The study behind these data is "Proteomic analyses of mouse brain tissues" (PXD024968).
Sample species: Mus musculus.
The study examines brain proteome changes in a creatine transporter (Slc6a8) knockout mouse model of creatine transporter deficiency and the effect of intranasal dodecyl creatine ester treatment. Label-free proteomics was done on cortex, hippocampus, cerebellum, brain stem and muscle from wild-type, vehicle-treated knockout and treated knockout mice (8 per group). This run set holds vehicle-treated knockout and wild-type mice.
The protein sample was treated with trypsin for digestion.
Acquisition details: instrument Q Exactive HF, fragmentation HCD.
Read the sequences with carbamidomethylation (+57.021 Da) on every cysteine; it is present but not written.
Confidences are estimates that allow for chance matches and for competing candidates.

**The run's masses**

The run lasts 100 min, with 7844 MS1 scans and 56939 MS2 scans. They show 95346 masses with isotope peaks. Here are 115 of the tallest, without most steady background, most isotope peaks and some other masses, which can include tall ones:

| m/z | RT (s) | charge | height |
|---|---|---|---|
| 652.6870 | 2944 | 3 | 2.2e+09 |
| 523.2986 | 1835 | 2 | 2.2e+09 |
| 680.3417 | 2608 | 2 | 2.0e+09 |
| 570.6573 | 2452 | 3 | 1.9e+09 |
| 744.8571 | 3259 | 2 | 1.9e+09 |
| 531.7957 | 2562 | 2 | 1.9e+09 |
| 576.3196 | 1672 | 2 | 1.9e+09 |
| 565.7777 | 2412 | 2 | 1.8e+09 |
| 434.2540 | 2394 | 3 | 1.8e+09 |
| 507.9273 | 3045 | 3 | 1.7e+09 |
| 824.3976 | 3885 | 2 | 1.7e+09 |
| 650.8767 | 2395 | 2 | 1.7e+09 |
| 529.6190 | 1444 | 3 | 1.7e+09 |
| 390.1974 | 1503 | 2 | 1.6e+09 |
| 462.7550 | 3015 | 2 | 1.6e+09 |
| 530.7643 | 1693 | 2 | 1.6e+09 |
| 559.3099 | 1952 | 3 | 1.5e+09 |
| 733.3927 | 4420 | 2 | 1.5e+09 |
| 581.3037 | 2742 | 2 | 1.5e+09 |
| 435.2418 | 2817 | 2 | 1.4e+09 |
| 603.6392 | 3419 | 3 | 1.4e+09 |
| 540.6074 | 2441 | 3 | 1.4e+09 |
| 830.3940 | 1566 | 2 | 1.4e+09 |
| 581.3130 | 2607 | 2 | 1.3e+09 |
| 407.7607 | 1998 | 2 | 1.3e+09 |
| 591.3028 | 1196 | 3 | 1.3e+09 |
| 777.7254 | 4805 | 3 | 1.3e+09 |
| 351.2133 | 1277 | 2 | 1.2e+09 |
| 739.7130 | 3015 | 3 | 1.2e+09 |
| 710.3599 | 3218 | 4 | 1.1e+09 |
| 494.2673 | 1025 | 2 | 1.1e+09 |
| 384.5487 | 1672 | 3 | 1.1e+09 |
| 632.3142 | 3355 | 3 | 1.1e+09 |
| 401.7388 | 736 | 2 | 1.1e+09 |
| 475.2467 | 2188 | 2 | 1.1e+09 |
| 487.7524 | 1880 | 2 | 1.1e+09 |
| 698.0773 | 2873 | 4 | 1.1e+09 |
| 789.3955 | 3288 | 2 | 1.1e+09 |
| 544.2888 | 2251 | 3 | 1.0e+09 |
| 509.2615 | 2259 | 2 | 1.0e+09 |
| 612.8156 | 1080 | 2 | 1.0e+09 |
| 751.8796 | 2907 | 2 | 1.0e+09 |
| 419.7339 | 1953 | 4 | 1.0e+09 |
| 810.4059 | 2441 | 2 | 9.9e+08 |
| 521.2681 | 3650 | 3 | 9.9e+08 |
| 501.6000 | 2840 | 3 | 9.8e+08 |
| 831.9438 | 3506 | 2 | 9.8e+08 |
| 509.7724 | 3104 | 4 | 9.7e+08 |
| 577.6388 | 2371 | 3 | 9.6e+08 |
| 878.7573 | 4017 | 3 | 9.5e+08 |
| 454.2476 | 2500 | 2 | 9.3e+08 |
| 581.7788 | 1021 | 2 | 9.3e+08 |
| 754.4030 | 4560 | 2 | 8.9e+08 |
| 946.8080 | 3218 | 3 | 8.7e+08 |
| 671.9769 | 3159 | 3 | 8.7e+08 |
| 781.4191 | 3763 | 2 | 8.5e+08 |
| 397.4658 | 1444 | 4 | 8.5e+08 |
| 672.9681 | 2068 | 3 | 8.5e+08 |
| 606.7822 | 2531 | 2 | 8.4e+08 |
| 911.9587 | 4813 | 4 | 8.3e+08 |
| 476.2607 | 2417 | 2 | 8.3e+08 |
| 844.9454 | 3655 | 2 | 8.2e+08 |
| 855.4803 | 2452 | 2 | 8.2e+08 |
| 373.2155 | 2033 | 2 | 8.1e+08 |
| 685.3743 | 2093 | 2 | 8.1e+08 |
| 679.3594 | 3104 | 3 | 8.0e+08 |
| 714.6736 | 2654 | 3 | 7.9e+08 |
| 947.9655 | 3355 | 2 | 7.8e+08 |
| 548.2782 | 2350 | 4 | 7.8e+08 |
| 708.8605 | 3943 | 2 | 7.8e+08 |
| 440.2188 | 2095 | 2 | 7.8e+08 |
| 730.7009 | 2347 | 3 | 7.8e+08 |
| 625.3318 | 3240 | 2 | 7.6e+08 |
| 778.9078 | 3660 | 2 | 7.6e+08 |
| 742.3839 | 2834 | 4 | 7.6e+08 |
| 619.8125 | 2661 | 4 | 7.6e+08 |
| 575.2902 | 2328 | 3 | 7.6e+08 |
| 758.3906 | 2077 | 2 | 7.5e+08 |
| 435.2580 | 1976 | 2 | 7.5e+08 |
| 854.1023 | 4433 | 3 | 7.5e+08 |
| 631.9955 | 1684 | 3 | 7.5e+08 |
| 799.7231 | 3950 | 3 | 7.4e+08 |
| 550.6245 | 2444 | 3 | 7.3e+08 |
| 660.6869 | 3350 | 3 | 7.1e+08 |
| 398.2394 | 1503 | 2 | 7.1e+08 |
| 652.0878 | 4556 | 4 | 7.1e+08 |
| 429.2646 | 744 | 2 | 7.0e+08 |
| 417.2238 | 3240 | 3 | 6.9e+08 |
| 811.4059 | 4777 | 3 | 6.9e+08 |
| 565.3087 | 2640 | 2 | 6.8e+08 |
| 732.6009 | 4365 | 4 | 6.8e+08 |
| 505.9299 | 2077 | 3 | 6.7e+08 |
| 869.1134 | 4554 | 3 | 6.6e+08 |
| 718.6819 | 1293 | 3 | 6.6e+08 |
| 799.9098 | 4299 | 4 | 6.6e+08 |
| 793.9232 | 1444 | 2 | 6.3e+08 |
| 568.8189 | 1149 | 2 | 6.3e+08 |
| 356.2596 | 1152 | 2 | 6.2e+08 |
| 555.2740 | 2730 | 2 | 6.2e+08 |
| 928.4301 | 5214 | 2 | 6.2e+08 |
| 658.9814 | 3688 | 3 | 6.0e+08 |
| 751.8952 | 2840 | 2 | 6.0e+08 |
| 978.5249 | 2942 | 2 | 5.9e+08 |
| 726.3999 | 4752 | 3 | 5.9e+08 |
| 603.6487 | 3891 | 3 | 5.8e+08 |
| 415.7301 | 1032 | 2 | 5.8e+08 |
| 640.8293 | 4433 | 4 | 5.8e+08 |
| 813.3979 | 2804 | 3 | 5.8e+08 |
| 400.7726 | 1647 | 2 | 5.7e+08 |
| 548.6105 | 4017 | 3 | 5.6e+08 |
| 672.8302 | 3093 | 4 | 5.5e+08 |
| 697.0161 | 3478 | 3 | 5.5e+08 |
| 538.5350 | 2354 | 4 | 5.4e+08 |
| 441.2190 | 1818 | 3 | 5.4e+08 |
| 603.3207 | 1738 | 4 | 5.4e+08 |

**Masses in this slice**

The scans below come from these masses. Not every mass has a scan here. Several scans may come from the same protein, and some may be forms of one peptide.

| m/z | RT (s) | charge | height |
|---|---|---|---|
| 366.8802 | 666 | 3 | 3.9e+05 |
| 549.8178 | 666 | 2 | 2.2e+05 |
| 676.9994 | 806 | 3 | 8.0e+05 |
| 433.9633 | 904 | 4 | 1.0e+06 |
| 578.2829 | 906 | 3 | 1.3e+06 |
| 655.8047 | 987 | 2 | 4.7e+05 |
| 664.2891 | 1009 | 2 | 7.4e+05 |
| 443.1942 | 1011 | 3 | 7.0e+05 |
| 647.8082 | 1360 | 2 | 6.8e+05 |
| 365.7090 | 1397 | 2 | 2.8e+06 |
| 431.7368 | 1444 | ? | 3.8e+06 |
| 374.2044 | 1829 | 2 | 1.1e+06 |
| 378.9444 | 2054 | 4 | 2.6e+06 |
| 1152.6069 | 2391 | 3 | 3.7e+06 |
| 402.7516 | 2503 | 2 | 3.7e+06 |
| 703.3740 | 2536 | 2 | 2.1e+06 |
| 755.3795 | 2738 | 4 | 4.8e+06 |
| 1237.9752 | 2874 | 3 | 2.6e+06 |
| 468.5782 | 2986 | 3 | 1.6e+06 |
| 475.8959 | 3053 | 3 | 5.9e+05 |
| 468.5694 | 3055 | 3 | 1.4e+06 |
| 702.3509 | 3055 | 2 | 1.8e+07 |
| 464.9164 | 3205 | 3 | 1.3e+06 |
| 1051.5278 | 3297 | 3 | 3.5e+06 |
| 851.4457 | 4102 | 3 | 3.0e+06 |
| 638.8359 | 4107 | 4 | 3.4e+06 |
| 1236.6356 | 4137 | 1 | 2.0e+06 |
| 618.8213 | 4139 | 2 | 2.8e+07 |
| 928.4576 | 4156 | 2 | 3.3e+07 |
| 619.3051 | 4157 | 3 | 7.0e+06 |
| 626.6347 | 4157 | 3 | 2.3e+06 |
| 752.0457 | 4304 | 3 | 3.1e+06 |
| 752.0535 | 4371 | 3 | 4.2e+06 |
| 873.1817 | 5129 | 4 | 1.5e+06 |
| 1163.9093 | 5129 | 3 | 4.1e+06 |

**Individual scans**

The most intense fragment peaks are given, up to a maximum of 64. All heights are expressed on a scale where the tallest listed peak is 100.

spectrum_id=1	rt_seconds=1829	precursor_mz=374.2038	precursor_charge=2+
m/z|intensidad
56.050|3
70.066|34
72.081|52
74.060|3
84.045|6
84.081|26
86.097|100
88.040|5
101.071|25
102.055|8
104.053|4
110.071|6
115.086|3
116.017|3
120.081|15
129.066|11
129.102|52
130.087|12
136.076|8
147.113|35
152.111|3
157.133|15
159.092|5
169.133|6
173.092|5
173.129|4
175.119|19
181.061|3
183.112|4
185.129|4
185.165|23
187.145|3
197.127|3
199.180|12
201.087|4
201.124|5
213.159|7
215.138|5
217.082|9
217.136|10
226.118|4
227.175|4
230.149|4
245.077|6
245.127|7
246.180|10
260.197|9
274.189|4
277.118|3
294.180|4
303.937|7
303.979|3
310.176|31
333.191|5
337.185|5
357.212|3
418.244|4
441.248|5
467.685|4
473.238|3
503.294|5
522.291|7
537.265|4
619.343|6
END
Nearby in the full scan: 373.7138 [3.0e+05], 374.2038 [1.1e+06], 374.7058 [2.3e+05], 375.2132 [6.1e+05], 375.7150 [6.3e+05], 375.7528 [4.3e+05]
Annotation: 147.11 y1 +K, 246.18 y2 +V, 522.29 y4 +FE, 619.34 y5 +P, 310.18 y5++, 129.07 b2 +GA, 226.12 b3 +P, 129.10 y1-H2O, 130.09 y1-NH3, 357.21 y3-H2O, 337.19 y6-NH3++, 101.07 a2, 473.24 internal PFEV, 70.07 immonium P, 72.08 immonium V, 84.05 immonium E-H2O, 84.08 immonium K-NH3, 102.06 immonium E, 120.08 immonium F
Putative peptide: GAPFEVK
Certainty: 85%
Protein: Aminoacyl tRNA synthase complex-interacting multifunctional protein 1 (Aimp1, P31230)

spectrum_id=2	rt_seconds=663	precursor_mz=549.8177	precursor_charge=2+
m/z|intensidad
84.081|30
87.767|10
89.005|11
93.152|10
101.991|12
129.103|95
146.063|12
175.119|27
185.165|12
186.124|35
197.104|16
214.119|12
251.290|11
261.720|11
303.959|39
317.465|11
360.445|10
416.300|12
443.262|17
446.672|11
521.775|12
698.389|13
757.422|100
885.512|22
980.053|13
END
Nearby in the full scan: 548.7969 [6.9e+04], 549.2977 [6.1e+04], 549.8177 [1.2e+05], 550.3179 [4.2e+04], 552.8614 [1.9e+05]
Annotation: 175.12 y1 +R, 416.30 y3 +IK, 757.42 y6 +PED, 885.51 y7 +K, 443.26 y7++, 214.12 b2 +NV, 186.12 a2, 84.08 immonium K-NH3
Putative peptide: NVKPEDIKR
Certainty: 98%
Protein: Mitochondrial-processing peptidase subunit alpha (Pmpca, Q9DC61)

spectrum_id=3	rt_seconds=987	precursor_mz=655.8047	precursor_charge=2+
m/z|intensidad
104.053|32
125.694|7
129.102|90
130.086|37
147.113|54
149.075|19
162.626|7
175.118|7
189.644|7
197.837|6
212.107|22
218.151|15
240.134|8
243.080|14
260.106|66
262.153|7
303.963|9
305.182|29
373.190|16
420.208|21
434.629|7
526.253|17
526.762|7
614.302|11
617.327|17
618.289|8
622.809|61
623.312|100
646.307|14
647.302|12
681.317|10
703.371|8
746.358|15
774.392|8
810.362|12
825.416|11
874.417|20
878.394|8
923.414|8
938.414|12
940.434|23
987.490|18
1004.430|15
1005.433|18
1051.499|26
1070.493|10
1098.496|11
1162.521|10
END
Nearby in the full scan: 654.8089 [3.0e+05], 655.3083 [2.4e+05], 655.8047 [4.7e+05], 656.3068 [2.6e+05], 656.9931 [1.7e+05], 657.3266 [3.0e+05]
Annotation: 147.11 y1 +K, 681.32 y5, 810.36 y6 +E, 938.41 y7 +Q, 1051.50 y8 +L, 526.25 y8++, 260.11 b2 +MQ, 373.19 b3 +L, 129.10 y1-H2O, 130.09 y1-NH3, 746.36 y6-CH4SO, 874.42 y7-CH4SO, 1162.52 y9-NH3, 243.08 b2-NH3, 104.05 immonium M
Putative peptide: MQLQEACM[+15.9949]RK
Certainty: 99%
Protein: Tripartite motif-containing protein 72 (Trim72, Q1XH17)

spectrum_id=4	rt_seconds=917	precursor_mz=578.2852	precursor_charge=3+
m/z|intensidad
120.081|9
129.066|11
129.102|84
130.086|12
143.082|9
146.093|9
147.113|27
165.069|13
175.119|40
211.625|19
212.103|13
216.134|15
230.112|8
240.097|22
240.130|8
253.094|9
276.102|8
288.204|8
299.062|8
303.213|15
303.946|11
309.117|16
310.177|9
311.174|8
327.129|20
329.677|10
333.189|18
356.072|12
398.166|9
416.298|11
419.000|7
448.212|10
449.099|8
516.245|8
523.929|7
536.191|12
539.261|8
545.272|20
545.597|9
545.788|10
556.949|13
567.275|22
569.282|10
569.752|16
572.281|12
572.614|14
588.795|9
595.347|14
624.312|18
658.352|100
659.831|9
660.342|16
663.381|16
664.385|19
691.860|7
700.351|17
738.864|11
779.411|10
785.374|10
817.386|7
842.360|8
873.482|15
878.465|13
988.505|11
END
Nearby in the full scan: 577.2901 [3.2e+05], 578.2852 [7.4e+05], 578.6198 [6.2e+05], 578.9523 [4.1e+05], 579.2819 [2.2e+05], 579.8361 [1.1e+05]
Annotation: 175.12 y1 +R, 333.19 y3 +AS, 448.21 y4 +D, 658.35 y6 +PI, 329.68 y6++, 873.48 y8 +SK, 988.51 y9 +D, 545.27 y10++ +T, 588.80 y11++ +S, 624.31 y12++ +A, 659.83 y13++ +A, 738.86 y15++ +SA, 240.10 b2-NH3, 327.13 b3-NH3, 398.17 b4-NH3, 539.26 b6-H2O, 842.36 b9-H2O, 572.28 precursor-H2O+++, 572.61 precursor-NH3+++, 212.10 internal SAA-H2O, 230.11 internal SAA
Putative peptide: QQSAAASTDSKPIDASR
Certainty: 99%
Protein: Aminoacyl tRNA synthase complex-interacting multifunctional protein 1 (Aimp1, P31230)

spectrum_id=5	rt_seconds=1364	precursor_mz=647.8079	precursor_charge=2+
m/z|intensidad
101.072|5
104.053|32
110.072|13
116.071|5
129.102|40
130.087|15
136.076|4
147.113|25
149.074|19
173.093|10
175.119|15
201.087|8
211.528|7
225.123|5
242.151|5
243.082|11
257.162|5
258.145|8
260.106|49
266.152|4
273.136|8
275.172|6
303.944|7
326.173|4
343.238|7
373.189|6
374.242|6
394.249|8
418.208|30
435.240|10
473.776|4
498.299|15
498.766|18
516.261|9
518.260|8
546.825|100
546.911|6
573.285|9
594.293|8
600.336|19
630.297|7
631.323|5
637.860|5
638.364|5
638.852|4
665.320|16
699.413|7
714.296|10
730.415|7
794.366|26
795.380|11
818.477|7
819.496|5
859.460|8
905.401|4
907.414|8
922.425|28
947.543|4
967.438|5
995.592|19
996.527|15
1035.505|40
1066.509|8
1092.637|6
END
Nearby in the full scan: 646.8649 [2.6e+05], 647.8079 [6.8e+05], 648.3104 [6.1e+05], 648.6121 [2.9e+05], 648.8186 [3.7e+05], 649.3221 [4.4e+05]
Against scan 3, this peptide measures about 15.99 Da lighter. The peaks in common include that scan's b2, b3 and y1. Moved by the same mass, divided by the ion's charge: scan 3's y5 to 665.32, y6 to 794.37, y7 to 922.43, y8 to 1035.51, y8++ to 518.26.
Annotation: 147.11 y1 +K, 594.29 y4 +CMR, 665.32 y5 +A, 794.37 y6 +E, 922.43 y7 +Q, 1035.51 y8 +L, 518.26 y8++, 260.11 b2 +MQ, 373.19 b3 +L, 630.30 b5 +QE, 129.10 y1-H2O, 130.09 y1-NH3, 905.40 y7-NH3, 573.29 y9-H2O++, 243.08 b2-NH3, 101.07 immonium Q, 104.05 immonium M
Putative peptide: MQLQEACMRK
Certainty: 99%
Protein: Tripartite motif-containing protein 72 (Trim72, Q1XH17)
Looks chimeric with: EAPPAKVPEVQK/2 at m/z 646.87, with 201.09 b2, 275.17 y2, 374.24 y3, 600.34 y5, 995.59 y9, 1092.64 y10

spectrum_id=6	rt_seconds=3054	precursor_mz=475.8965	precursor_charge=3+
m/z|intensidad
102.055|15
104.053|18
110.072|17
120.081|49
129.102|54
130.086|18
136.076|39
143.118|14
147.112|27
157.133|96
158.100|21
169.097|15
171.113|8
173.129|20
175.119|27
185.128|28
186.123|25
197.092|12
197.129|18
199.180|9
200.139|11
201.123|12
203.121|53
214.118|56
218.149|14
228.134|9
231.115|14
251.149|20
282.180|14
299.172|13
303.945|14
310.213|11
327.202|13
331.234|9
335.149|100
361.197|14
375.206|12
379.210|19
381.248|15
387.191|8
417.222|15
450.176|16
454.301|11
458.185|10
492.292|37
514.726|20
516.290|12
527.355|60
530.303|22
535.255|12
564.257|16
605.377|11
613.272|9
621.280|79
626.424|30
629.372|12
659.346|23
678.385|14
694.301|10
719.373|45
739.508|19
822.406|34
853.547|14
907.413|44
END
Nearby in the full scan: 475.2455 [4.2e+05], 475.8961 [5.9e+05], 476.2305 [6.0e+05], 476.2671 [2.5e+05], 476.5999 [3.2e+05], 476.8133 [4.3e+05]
Annotation: 175.12 y1 +R, 335.15 y2 +C, 450.18 y3 +D, 458.19 y8++, 514.73 y9++ +L, 564.26 y10++ +V, 621.28 y11++ +N, 185.13 b2 +AI, 299.17 b3 +N, 719.37 b7, 157.13 a2, 327.20 internal INV
Putative peptide: AINVLGEASVDCR plus a sodium ion in place of a proton (+21.982 Da), site not determined
Certainty: 90%
Protein: Myosin-binding protein H (Mybph, P70402)

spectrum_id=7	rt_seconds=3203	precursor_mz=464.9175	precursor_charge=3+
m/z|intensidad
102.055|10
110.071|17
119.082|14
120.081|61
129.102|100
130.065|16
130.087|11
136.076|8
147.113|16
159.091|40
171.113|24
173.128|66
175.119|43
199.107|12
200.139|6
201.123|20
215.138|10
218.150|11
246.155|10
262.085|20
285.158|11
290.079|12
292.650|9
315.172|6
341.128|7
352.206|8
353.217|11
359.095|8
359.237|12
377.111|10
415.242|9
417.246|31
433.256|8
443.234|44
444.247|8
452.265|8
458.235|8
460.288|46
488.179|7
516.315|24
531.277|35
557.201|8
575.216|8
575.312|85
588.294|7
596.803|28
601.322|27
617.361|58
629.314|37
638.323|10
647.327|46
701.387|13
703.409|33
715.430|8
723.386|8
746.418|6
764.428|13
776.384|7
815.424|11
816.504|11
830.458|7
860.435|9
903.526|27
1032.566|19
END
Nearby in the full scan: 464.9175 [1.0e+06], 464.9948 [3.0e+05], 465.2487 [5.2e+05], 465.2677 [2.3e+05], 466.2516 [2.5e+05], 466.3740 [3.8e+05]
Annotation: 175.12 y1 +R, 417.25 y3 +LE, 516.32 y4 +V, 617.36 y5 +T, 764.43 y6 +F, 443.23 b4, 629.31 b5 +W, 776.38 b6 +F, 746.42 y6-H2O, 531.28 y8-NH3++, 415.24 a4, 601.32 a5, 102.06 immonium E, 120.08 immonium F, 159.09 immonium W
Putative peptide: RTGQWFTVLER
Certainty: 99%
Protein: Myosin-binding protein H (Mybph, P70402)

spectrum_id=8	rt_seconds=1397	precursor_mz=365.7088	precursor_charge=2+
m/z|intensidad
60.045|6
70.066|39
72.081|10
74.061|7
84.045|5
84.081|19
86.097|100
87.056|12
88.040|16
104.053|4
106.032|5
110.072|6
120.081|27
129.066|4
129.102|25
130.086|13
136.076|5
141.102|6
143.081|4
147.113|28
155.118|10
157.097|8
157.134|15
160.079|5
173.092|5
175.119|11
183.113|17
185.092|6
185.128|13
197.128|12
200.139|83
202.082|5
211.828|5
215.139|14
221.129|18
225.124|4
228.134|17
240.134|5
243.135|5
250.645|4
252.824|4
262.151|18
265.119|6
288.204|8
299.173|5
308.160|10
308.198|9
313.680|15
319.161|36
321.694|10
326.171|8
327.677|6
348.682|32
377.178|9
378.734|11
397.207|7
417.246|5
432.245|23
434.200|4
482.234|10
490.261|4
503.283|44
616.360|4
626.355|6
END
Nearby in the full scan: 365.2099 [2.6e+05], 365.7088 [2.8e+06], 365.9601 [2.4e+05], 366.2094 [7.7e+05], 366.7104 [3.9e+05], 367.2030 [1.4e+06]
Annotation: 147.11 y1 +K, 319.16 y3 +GD, 432.25 y4 +L, 503.28 y5 +A, 616.36 y6 +L, 228.13 b2 +NL, 299.17 b3 +A, 129.10 y1-H2O, 130.09 y1-NH3, 87.06 a1, 200.14 a2, 157.13 internal LA-CO, 185.13 internal LA, 84.08 immonium K-NH3, 86.10 immonium L/I, 88.04 immonium D
Putative peptide: NLALGDK
Certainty: 98%
Protein: Myosin-binding protein H (Mybph, P70402)

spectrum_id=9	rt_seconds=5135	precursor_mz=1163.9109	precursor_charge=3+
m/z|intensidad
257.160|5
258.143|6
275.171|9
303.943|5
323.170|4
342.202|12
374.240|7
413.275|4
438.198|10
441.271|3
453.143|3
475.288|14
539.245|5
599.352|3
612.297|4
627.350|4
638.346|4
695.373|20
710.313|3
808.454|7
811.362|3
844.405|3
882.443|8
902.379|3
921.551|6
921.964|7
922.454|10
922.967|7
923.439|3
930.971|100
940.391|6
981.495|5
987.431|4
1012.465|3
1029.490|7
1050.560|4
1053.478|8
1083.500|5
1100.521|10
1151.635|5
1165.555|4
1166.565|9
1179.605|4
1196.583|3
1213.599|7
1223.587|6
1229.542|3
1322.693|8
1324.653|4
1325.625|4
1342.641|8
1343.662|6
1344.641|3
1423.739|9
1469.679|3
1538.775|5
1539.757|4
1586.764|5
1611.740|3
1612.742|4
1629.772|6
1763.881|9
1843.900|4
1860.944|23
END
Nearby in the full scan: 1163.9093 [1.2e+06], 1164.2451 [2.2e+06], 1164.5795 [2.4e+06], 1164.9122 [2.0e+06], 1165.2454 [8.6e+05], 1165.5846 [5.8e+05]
Annotation: 275.17 y2 +QK, 374.24 y3 +V, 475.29 y4 +T, 638.35 y5 +Y, 695.37 y6 +G, 808.45 y7 +L, 921.55 y8 +L, 1151.64 y10 +TE, 1322.69 y12 +GN, 1423.74 y13 +T, 1538.78 y14 +D, 1763.88 y16 +PQ, 882.44 y16++, 1860.94 y17 +P, 930.97 y17++, 981.50 y18++ +T, 342.20 b3 +LLD, 441.27 b4 +V, 627.35 b5 +W, 844.41 b7 +GC, 1029.49 b9 +NA, 1100.52 b10 +A, 1213.60 b11 +L, 1342.64 b12 +E, 1629.77 b14 +WT, 257.16 y2-H2O, 258.14 y2-NH3, 1843.90 y17-NH3, 921.96 y17-H2O++, 922.45 y17-NH3++, 1012.47 b9-NH3, 1083.50 b10-NH3, 1196.58 b11-NH3, 1325.63 b12-NH3, 1612.74 b14-NH3, 413.28 a4, 599.35 a5, 323.17 internal PPQ, 438.20 internal PPQD, 539.25 internal PPQDT
Putative peptide: LLDVWGCNAALEWTPPQDTGNTELLGYTVQK
Certainty: 90%
Protein: Myosin-binding protein H (Mybph, P70402)

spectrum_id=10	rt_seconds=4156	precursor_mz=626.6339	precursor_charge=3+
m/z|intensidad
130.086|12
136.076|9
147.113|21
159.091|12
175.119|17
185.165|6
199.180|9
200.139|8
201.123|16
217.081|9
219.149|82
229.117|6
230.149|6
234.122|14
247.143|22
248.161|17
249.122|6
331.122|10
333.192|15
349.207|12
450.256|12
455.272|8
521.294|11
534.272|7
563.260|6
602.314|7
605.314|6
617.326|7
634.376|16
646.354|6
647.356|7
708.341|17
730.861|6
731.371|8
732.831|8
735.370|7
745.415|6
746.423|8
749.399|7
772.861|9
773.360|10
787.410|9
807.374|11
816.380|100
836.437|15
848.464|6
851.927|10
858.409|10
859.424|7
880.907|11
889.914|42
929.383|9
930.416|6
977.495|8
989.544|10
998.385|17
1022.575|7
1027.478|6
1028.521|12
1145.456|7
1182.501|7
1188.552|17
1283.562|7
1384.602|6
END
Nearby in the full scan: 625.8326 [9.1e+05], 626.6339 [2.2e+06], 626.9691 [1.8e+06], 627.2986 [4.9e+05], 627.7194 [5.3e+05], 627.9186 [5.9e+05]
Annotation: -
Putative peptide: no confident match

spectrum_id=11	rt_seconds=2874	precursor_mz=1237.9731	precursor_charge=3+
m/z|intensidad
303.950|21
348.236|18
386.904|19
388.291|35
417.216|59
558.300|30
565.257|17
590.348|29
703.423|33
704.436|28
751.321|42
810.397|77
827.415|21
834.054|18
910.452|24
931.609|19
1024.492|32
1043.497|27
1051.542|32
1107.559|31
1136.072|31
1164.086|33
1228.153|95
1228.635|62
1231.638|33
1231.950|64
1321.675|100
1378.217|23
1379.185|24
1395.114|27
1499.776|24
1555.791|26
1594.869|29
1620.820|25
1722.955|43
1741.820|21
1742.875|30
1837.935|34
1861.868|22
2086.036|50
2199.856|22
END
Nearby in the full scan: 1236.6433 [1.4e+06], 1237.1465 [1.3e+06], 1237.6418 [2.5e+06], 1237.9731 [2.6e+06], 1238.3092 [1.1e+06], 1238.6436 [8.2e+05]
Annotation: 417.22 y3 +NQR, 910.45 y8, 1024.49 y9 +N, 1321.68 y23++, 1378.22 y24++ +I, 1555.79 y27++ +NLQ, 827.42 b8, 810.40 b8-NH3, 1051.54 b10-NH3, 1231.64 precursor-NH3+++, 558.30 internal PFQGK
Putative peptide: QVGESVNLQIPFQGKPKPQVSWTHNGHALDNQR at M+2
Certainty: 60%
Protein: Myosin-binding protein H (Mybph, P70402), if the peptide is right

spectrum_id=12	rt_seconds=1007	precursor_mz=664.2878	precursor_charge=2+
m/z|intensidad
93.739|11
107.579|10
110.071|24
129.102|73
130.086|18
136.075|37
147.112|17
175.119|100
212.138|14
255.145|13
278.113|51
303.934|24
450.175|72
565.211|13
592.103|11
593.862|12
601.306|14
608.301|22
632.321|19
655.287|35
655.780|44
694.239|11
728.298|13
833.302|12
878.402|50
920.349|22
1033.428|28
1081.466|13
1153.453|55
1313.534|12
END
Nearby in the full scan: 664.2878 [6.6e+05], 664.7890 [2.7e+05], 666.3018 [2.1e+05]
Annotation: 175.12 y1 +R, 450.18 y3 +CD, 565.21 y4 +D, 694.24 y5 +E, 278.11 b2 +YN, 878.40 b7, 1153.45 b9 +CD, 920.35 y7-NH3, 1033.43 y8-NH3, 655.29 precursor-H2O++, 655.78 precursor-NH3++, 136.08 immonium Y
Putative peptide: YNISREDCDR
Certainty: 99%
Protein: 3-ketoacyl-CoA thiolase, mitochondrial (Acaa2, Q8BWT1)

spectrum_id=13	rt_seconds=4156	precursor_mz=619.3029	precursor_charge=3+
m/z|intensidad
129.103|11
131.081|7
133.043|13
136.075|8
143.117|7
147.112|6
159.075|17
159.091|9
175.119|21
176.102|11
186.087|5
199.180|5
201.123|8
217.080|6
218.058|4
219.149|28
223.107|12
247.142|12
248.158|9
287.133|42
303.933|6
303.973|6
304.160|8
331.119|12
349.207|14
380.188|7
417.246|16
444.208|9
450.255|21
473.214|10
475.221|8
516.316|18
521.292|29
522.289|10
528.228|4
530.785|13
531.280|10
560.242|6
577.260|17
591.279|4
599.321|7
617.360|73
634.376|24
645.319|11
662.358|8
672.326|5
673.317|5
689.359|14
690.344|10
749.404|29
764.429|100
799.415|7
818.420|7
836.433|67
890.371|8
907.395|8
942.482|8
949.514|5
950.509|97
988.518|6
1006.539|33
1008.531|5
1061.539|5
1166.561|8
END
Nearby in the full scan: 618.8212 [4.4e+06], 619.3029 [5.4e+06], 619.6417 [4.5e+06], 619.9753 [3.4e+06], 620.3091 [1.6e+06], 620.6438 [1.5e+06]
Annotation: 147.11 y1 +K, 248.16 y2 +T, 349.21 y3 +T, 450.26 y4 +T, 521.29 y5 +A, 634.38 y6 +L, 749.40 y7 +D, 836.43 y8 +S, 949.51 y9 +L, 1006.54 y10 +G, 1166.56 y11 +C, 247.14 b2 +VF, 577.26 b5 +SEN, 690.34 b6 +L, 907.40 b8 +CG, 129.10 y1-H2O, 818.42 y8-H2O, 988.52 y10-H2O, 672.33 b6-H2O, 673.32 b6-NH3, 890.37 b8-NH3, 219.15 a2, 201.12 internal LS, 217.08 internal SE, 218.06 internal CG, 444.21 internal SENL, 133.04 immonium C(cam)
Putative peptide: VFSENLCGLSDLATTTK
Certainty: 90%
Protein: Myosin-binding protein H (Mybph, P70402)
Looks chimeric with: TGQWFTVLER/2 at m/z 618.82, with 159.08 b2, 175.12 y1, 287.13 b3, 304.16 y2, 417.25 y3, 473.21 b4, 516.32 y4, 617.36 y5, 764.43 y6, 950.51 y7

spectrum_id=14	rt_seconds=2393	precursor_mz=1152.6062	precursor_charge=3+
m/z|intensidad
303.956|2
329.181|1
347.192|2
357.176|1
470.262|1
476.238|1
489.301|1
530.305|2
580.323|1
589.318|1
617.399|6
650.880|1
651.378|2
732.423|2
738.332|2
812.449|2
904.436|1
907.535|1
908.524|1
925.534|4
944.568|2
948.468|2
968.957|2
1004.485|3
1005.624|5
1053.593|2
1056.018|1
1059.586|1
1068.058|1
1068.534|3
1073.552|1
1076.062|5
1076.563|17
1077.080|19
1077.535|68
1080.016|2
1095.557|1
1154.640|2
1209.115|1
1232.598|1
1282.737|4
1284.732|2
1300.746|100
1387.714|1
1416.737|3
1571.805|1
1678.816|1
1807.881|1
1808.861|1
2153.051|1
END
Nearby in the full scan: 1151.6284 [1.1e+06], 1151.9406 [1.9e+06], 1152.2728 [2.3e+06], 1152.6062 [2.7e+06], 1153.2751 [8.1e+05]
Annotation: -
Putative peptide: no reliable match

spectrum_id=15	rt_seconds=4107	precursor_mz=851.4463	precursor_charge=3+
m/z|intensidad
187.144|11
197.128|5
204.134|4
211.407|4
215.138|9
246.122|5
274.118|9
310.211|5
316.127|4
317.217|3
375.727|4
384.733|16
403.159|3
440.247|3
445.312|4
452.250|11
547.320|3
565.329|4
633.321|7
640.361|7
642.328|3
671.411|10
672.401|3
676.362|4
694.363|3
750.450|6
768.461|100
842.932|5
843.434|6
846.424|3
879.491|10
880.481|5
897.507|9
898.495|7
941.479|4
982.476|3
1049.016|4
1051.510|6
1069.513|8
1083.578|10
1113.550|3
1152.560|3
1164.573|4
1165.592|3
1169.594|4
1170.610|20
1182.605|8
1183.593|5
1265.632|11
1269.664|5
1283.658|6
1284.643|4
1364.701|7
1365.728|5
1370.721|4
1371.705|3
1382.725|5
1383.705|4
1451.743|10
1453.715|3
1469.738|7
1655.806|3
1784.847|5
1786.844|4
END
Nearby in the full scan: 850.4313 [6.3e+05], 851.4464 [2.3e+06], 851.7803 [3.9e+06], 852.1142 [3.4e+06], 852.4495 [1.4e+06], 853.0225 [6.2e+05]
Annotation: 204.13 y2 +GK, 317.22 y3 +L, 445.31 y4 +K, 671.41 y6 +PE, 768.46 y7 +P, 384.73 y7++, 897.51 y8 +E, 1083.58 y9 +W, 1170.61 y10 +S, 1269.66 y11 +V, 1370.72 y12 +T, 1169.59 y21++, 215.14 b2 +LT, 982.48 b9, 1069.51 b10 +S, 1182.61 b11 +L, 1283.66 b12 +T, 642.33 b12++, 1382.73 b13 +V, 1469.74 b14 +S, 1655.81 b15 +W, 1784.85 b16 +E, 941.48 b17++ +P, 750.45 y7-H2O, 375.73 y7-H2O++, 879.49 y8-H2O, 880.48 y8-NH3, 440.25 y8-H2O++, 197.13 b2-H2O, 310.21 b3-H2O, 1051.51 b10-H2O, 1164.57 b11-H2O, 1265.63 b12-H2O, 633.32 b12-H2O++, 1364.70 b13-H2O, 1451.74 b14-H2O, 187.14 a2, 246.12 internal SW-CO, 274.12 internal SW, 316.13 internal WE, 403.16 internal SWE, 452.25 internal PPEK, 565.33 internal PPEKL
Putative peptide: LTLEDVSHSSLTVSWEPPEKLGK
Certainty: 99%
Protein: Myosin-binding protein H (Mybph, P70402)

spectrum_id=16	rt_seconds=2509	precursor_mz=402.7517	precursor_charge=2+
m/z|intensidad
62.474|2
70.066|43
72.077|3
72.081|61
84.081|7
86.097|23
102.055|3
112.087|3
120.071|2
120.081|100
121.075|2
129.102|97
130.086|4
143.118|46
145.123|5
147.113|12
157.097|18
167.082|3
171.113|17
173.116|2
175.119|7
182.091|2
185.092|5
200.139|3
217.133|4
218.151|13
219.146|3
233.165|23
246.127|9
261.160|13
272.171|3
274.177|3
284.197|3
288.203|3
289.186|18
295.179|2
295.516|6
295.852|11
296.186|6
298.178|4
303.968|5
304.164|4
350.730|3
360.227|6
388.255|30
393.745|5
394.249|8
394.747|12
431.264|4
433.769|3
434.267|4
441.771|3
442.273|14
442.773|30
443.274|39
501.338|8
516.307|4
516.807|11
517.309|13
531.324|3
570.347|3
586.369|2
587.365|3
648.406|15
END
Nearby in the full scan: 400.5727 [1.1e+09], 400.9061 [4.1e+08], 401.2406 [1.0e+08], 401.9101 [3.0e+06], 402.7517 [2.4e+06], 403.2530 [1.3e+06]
Annotation: 147.11 y1 +K, 218.15 y2 +A, 289.19 y3 +A, 388.26 y4 +V, 501.34 y5 +I, 648.41 y6 +F, 157.10 b2 +GV, 304.16 b3 +F, 130.09 y1-NH3, 200.14 y2-H2O, 129.10 a2, 393.75 precursor-H2O++, 143.12 internal VA-CO, 171.11 internal VA, 233.17 internal FI-CO, 261.16 internal FI, 284.20 internal IVA, 360.23 internal VFI, 431.26 internal FIVA, 72.08 immonium V, 84.08 immonium K-NH3, 86.10 immonium L/I, 120.08 immonium F
Putative peptide: GVFIVAAK
Certainty: 99%
Protein: 3-ketoacyl-CoA thiolase, mitochondrial (Acaa2, Q8BWT1)

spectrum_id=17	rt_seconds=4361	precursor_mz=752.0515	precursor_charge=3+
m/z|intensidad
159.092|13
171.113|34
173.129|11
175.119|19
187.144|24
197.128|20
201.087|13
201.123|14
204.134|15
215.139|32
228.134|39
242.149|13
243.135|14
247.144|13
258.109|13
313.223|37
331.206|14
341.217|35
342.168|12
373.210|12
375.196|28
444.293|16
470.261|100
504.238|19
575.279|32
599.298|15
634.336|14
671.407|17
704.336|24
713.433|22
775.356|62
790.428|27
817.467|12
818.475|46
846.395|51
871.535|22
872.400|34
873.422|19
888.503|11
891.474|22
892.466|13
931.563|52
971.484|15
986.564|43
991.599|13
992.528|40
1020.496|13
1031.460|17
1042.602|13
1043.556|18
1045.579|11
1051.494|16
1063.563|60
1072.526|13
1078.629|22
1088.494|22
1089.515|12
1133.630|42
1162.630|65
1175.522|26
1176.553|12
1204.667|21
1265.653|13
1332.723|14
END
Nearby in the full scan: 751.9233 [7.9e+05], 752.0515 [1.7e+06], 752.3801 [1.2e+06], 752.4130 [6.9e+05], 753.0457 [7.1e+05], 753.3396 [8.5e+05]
Against scan 15, the neutral mass is about 298.18 Da lighter. Recurring here: that scan's b2. Moved by the same mass, divided by the ion's charge: scan 15's y11 to 971.48 (y8 here), y12 to 1072.53 (y9 here), y21++ to 1020.50 (y18++ here).
Annotation: 373.21 y3 +PEK, 470.26 y4 +P, 599.30 y5 +E, 872.40 y7 +SW, 971.48 y8 +V, 1072.53 y9 +T, 1020.50 y18++, 215.14 b2 +LT, 197.13 b2-H2O, 1051.49 b10-H2O, 1265.65 b12-H2O, 187.14 a2, 159.09 immonium W
Putative peptide: LTLEDVSHSSLTVSWEPPEK
Certainty: 90%
Protein: Myosin-binding protein H (Mybph, P70402)
Looks chimeric with: AVGIVATTGVSTEIGK/2 at m/z 751.92, with 171.11 b2, 204.13 y2, 228.13 b3, 341.22 b4, 634.34 y6, 790.43 y8, 891.47 y9, 992.53 y10, 1063.56 y11, 1162.63 y12

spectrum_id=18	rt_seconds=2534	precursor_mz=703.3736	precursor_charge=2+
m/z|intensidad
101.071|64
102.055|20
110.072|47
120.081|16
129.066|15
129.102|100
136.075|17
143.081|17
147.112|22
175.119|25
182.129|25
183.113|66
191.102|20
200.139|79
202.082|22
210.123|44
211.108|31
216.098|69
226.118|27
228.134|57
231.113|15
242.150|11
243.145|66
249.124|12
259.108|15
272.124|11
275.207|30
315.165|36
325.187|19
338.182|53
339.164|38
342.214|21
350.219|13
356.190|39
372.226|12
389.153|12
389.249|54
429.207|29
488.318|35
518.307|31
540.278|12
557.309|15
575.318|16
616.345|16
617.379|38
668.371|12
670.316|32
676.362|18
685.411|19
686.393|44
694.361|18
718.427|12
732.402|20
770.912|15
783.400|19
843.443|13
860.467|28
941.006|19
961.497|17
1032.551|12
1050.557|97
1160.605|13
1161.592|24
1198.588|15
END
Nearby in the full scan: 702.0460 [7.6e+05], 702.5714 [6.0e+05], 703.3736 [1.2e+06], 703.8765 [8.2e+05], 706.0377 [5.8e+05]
Annotation: 191.10 y2 +TA, 670.32 y6, 783.40 y7 +L, 1050.56 y10 +PAV, 228.13 b2 +QV, 356.19 b3 +Q, 1032.55 y10-H2O, 1160.61 y11-H2O, 1161.59 y11-NH3, 210.12 b2-H2O, 211.11 b2-NH3, 338.18 b3-H2O, 339.16 b3-NH3, 718.43 b7-H2O, 101.07 a1, 200.14 a2, 325.19 internal VQP, 350.22 internal VLH, 518.31 internal PAVLH, 617.38 internal PAVLHV, 110.07 immonium H
Putative peptide: QVQPAVLHVDQTA
Certainty: 90%
Protein: Caveolae-associated protein 2 (Cavin2, Q63918)

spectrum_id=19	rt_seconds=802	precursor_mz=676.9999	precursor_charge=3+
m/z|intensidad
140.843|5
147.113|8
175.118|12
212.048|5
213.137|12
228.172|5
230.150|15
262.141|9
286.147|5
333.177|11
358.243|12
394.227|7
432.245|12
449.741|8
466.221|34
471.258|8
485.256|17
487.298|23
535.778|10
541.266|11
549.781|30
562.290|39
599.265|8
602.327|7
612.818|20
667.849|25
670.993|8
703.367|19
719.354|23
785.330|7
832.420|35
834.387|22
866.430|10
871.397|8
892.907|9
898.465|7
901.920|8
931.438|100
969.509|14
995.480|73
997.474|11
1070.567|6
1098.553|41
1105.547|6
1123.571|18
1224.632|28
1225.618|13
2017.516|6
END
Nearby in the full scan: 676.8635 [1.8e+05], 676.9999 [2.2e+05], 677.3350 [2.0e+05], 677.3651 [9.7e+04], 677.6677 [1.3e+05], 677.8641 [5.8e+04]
Annotation: -
Putative peptide: no peptide assigned

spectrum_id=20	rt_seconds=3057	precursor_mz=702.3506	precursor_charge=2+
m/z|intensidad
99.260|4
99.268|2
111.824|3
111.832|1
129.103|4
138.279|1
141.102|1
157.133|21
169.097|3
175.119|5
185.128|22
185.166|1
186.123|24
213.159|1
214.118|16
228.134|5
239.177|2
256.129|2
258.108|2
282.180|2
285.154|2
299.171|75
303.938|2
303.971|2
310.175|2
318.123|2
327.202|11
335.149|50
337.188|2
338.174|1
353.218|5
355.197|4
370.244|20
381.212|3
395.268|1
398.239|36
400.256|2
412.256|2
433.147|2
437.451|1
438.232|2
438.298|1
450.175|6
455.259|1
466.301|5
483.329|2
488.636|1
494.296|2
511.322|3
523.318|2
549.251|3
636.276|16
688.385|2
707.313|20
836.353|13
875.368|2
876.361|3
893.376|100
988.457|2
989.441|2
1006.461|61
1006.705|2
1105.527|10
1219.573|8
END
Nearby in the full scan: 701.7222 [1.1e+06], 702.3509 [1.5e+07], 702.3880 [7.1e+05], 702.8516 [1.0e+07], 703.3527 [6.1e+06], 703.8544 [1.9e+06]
Against scan 6, the neutral mass is about 21.98 Da lighter. Shared peaks include scan 6's b2, b3, y1, y2 and y3.
Annotation: 175.12 y1 +R, 335.15 y2 +C, 450.18 y3 +D, 636.28 y5 +SV, 707.31 y6 +A, 836.35 y7 +E, 893.38 y8 +G, 1006.46 y9 +L, 1105.53 y10 +V, 1219.57 y11 +N, 185.13 b2 +AI, 299.17 b3 +N, 398.24 b4 +V, 511.32 b5 +L, 318.12 y2-NH3, 433.15 y3-NH3, 875.37 y8-H2O, 988.46 y9-H2O, 989.44 y9-NH3, 381.21 b4-NH3, 494.30 b5-NH3, 157.13 a2, 370.24 a4, 483.33 a5, 185.17 internal VL-CO, 186.12 internal NV-CO, 213.16 internal VL, 214.12 internal NV, 228.13 internal IN, 258.11 internal GEA, 327.20 internal INV
Putative peptide: AINVLGEASVDCR
Certainty: 99%
Protein: Myosin-binding protein H (Mybph, P70402)

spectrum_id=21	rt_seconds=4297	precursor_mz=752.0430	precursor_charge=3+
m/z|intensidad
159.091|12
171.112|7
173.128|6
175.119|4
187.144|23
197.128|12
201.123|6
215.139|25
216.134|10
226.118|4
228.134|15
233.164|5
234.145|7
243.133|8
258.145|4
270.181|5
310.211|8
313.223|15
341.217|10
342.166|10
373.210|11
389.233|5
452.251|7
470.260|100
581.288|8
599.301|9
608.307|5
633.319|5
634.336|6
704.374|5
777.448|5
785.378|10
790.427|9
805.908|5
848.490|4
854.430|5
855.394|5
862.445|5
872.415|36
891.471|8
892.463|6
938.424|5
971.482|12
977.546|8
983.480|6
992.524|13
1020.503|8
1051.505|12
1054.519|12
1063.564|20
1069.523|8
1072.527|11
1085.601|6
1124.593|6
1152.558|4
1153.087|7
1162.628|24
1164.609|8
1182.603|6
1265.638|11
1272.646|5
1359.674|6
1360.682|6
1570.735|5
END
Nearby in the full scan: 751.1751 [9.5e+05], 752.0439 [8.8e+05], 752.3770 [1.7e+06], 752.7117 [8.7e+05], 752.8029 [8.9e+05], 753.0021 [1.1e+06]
The same precursor as scan 17. The peaks in common include that scan's b2, y3, y4, y5, y7, y8, y9 and y18++.
Annotation: 373.21 y3 +PEK, 470.26 y4 +P, 599.30 y5 +E, 785.38 y6 +W, 872.42 y7 +S, 971.48 y8 +V, 1072.53 y9 +T, 1272.65 y11 +SL, 1359.67 y12 +S, 1020.50 y18++, 215.14 b2 +LT, 1069.52 b10, 1182.60 b11 +L, 1054.52 b19++, 258.15 y2-H2O, 452.25 y4-H2O, 581.29 y5-H2O, 855.39 y7-NH3, 197.13 b2-H2O, 310.21 b3-H2O, 1051.51 b10-H2O, 1164.61 b11-H2O, 1265.64 b12-H2O, 633.32 b12-H2O++, 187.14 a2, 173.13 internal SL-CO, 201.12 internal SL, 243.13 internal LE, 159.09 immonium W, 1360.68 y12 isotope
Putative peptide: LTLEDVSHSSLTVSWEPPEK
Certainty: 99%
Protein: Myosin-binding protein H (Mybph, P70402)

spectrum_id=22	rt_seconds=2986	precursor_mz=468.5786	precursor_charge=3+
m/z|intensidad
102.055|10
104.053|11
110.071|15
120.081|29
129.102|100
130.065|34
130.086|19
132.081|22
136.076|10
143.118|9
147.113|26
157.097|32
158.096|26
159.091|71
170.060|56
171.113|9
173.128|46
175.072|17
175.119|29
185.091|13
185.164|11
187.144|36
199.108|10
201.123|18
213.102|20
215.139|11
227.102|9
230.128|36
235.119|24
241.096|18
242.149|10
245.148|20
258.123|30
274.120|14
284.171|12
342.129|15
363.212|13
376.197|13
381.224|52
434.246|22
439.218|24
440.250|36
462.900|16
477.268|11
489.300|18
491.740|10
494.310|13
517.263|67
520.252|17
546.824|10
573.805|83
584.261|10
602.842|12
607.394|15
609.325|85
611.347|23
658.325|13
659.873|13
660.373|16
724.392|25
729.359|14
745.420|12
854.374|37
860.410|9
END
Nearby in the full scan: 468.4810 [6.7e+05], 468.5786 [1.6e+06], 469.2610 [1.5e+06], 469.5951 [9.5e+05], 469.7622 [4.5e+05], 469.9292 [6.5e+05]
Annotation: 175.12 y1 +R, 245.15 y4++ +ASR, 439.22 y8++, 517.26 y10++ +GV, 573.81 y11++ +L, 609.33 y12++ +A, 258.12 b2 +WA, 729.36 y7-NH3, 860.41 y8-NH3, 230.13 a2, 462.90 precursor-NH3+++, 242.15 internal ALG, 274.12 internal MAA, 104.05 immonium M, 159.09 immonium W
Putative peptide: WALGVMAADASRR
Certainty: 99%
Protein: Tripartite motif-containing protein 72 (Trim72, Q1XH17)

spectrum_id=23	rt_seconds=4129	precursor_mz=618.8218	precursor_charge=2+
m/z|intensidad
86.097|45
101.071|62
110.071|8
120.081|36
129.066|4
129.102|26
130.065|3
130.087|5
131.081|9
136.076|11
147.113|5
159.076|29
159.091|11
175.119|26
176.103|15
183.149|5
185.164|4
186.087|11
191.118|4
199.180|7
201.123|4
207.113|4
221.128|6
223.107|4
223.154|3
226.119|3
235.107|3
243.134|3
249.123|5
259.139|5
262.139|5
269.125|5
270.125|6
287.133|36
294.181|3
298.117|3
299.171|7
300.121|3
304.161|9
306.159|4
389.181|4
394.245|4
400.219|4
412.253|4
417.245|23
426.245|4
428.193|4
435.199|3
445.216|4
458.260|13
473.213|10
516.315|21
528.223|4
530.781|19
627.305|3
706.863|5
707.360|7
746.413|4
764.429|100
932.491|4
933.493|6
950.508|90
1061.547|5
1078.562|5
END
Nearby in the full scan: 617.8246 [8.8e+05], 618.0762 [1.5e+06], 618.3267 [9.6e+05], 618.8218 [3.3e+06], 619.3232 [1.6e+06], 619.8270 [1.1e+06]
Relative to scan 7, the neutral mass is about 156.10 Da lighter. Shared peaks include that scan's y1, y3, y4 and y6. Moved by the same mass: that scan's b4 to 287.13 (b3 here), b5 to 473.21 (b4 here).
Annotation: 175.12 y1 +R, 304.16 y2 +E, 417.25 y3 +L, 516.32 y4 +V, 764.43 y6 +FT, 950.51 y7 +W, 1078.56 y8 +Q, 159.08 b2 +TG, 287.13 b3 +Q, 473.21 b4 +W, 400.22 y3-NH3, 746.41 y6-H2O, 932.49 y7-H2O, 1061.55 y8-NH3, 530.78 y8-H2O++, 269.13 b3-H2O, 131.08 a2, 259.14 a3, 445.22 a4, 186.09 internal GQ, 201.12 internal TV, 221.13 internal FT-CO, 243.13 internal LE, 249.12 internal FT, 435.20 internal WFT, 86.10 immonium L/I, 101.07 immonium Q, 120.08 immonium F, 159.09 immonium W
Putative peptide: TGQWFTVLER
Certainty: 99%
Protein: Myosin-binding protein H (Mybph, P70402)

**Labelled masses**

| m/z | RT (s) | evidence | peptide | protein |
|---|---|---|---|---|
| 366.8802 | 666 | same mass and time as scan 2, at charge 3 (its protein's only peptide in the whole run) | NVKPEDIKR | Pmpca (rests on one peptide) |
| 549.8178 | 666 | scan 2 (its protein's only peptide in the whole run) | NVKPEDIKR | Pmpca (rests on one peptide) |
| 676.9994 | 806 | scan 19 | unknown | - |
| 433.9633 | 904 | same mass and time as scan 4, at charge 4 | QQSAAASTDSKPIDASR | Aimp1 |
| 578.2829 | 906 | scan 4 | QQSAAASTDSKPIDASR | Aimp1 |
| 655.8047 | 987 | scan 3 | MQLQEACM[+15.9949]RK | Trim72 |
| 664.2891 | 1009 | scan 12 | YNISREDCDR | Acaa2 |
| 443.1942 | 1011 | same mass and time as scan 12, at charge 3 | YNISREDCDR | Acaa2 |
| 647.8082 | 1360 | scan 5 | MQLQEACMRK | Trim72 |
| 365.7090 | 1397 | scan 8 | NLALGDK | Mybph |
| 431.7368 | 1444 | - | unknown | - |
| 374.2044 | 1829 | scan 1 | GAPFEVK | Aimp1 |
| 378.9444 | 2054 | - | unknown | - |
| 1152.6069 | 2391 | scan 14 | unknown | - |
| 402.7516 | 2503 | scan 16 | GVFIVAAK | Acaa2 |
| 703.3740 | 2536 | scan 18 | QVQPAVLHVDQTA | Cavin2 |
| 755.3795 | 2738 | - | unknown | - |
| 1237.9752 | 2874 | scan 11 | QVGESVNLQIPFQGKPKPQVSWTHNGHALDNQR at M+2 (uncertain) | Mybph, if the peptide is right |
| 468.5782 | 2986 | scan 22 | WALGVMAADASRR | Trim72 |
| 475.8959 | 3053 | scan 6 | AINVLGEASVDCR, carrying a sodium ion in place of a proton (+21.982 Da) at an undetermined site | Mybph |
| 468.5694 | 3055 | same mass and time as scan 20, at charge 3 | AINVLGEASVDCR | Mybph |
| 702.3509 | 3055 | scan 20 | AINVLGEASVDCR | Mybph |
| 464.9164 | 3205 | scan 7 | RTGQWFTVLER | Mybph |
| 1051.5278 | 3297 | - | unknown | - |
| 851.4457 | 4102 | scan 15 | LTLEDVSHSSLTVSWEPPEKLGK | Mybph |
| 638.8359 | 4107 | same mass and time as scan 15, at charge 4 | LTLEDVSHSSLTVSWEPPEKLGK | Mybph |
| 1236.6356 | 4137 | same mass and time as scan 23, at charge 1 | TGQWFTVLER | Mybph |
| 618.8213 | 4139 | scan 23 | TGQWFTVLER | Mybph |
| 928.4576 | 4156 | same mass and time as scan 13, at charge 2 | VFSENLCGLSDLATTTK | Mybph |
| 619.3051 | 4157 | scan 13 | VFSENLCGLSDLATTTK | Mybph |
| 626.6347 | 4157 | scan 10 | unknown | - |
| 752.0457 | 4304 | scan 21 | LTLEDVSHSSLTVSWEPPEK | Mybph |
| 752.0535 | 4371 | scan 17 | LTLEDVSHSSLTVSWEPPEK | Mybph |
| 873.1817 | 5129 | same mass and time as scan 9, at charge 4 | LLDVWGCNAALEWTPPQDTGNTELLGYTVQK | Mybph |
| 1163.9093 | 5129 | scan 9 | LLDVWGCNAALEWTPPQDTGNTELLGYTVQK | Mybph |

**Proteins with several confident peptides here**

- Scans 1 and 4: 2 peptides of Aminoacyl tRNA synthase complex-interacting multifunctional protein 1 (Aimp1, P31230). These scans cover residues 136-152 and 288-294 of its 310 residues.
- Scans 3, 5 and 22: 2 peptides of Tripartite motif-containing protein 72 (Trim72, Q1XH17). These scans cover residues 138-147 and 357-369 of its 477 residues.
- Scans 6, 7, 8, 9, 13, 15, 17, 20, 21 and 23: 8 peptides of Myosin-binding protein H (Mybph, P70402). These scans cover residues 83-105, 140-146, 281-311, 315-325, 346-362 and 462-474 of its 483 residues. Scan 11 may belong here too.
- Scans 12 and 16: 2 peptides of 3-ketoacyl-CoA thiolase, mitochondrial (Acaa2, Q8BWT1). These scans cover residues 6-13 and 172-181 of its 397 residues.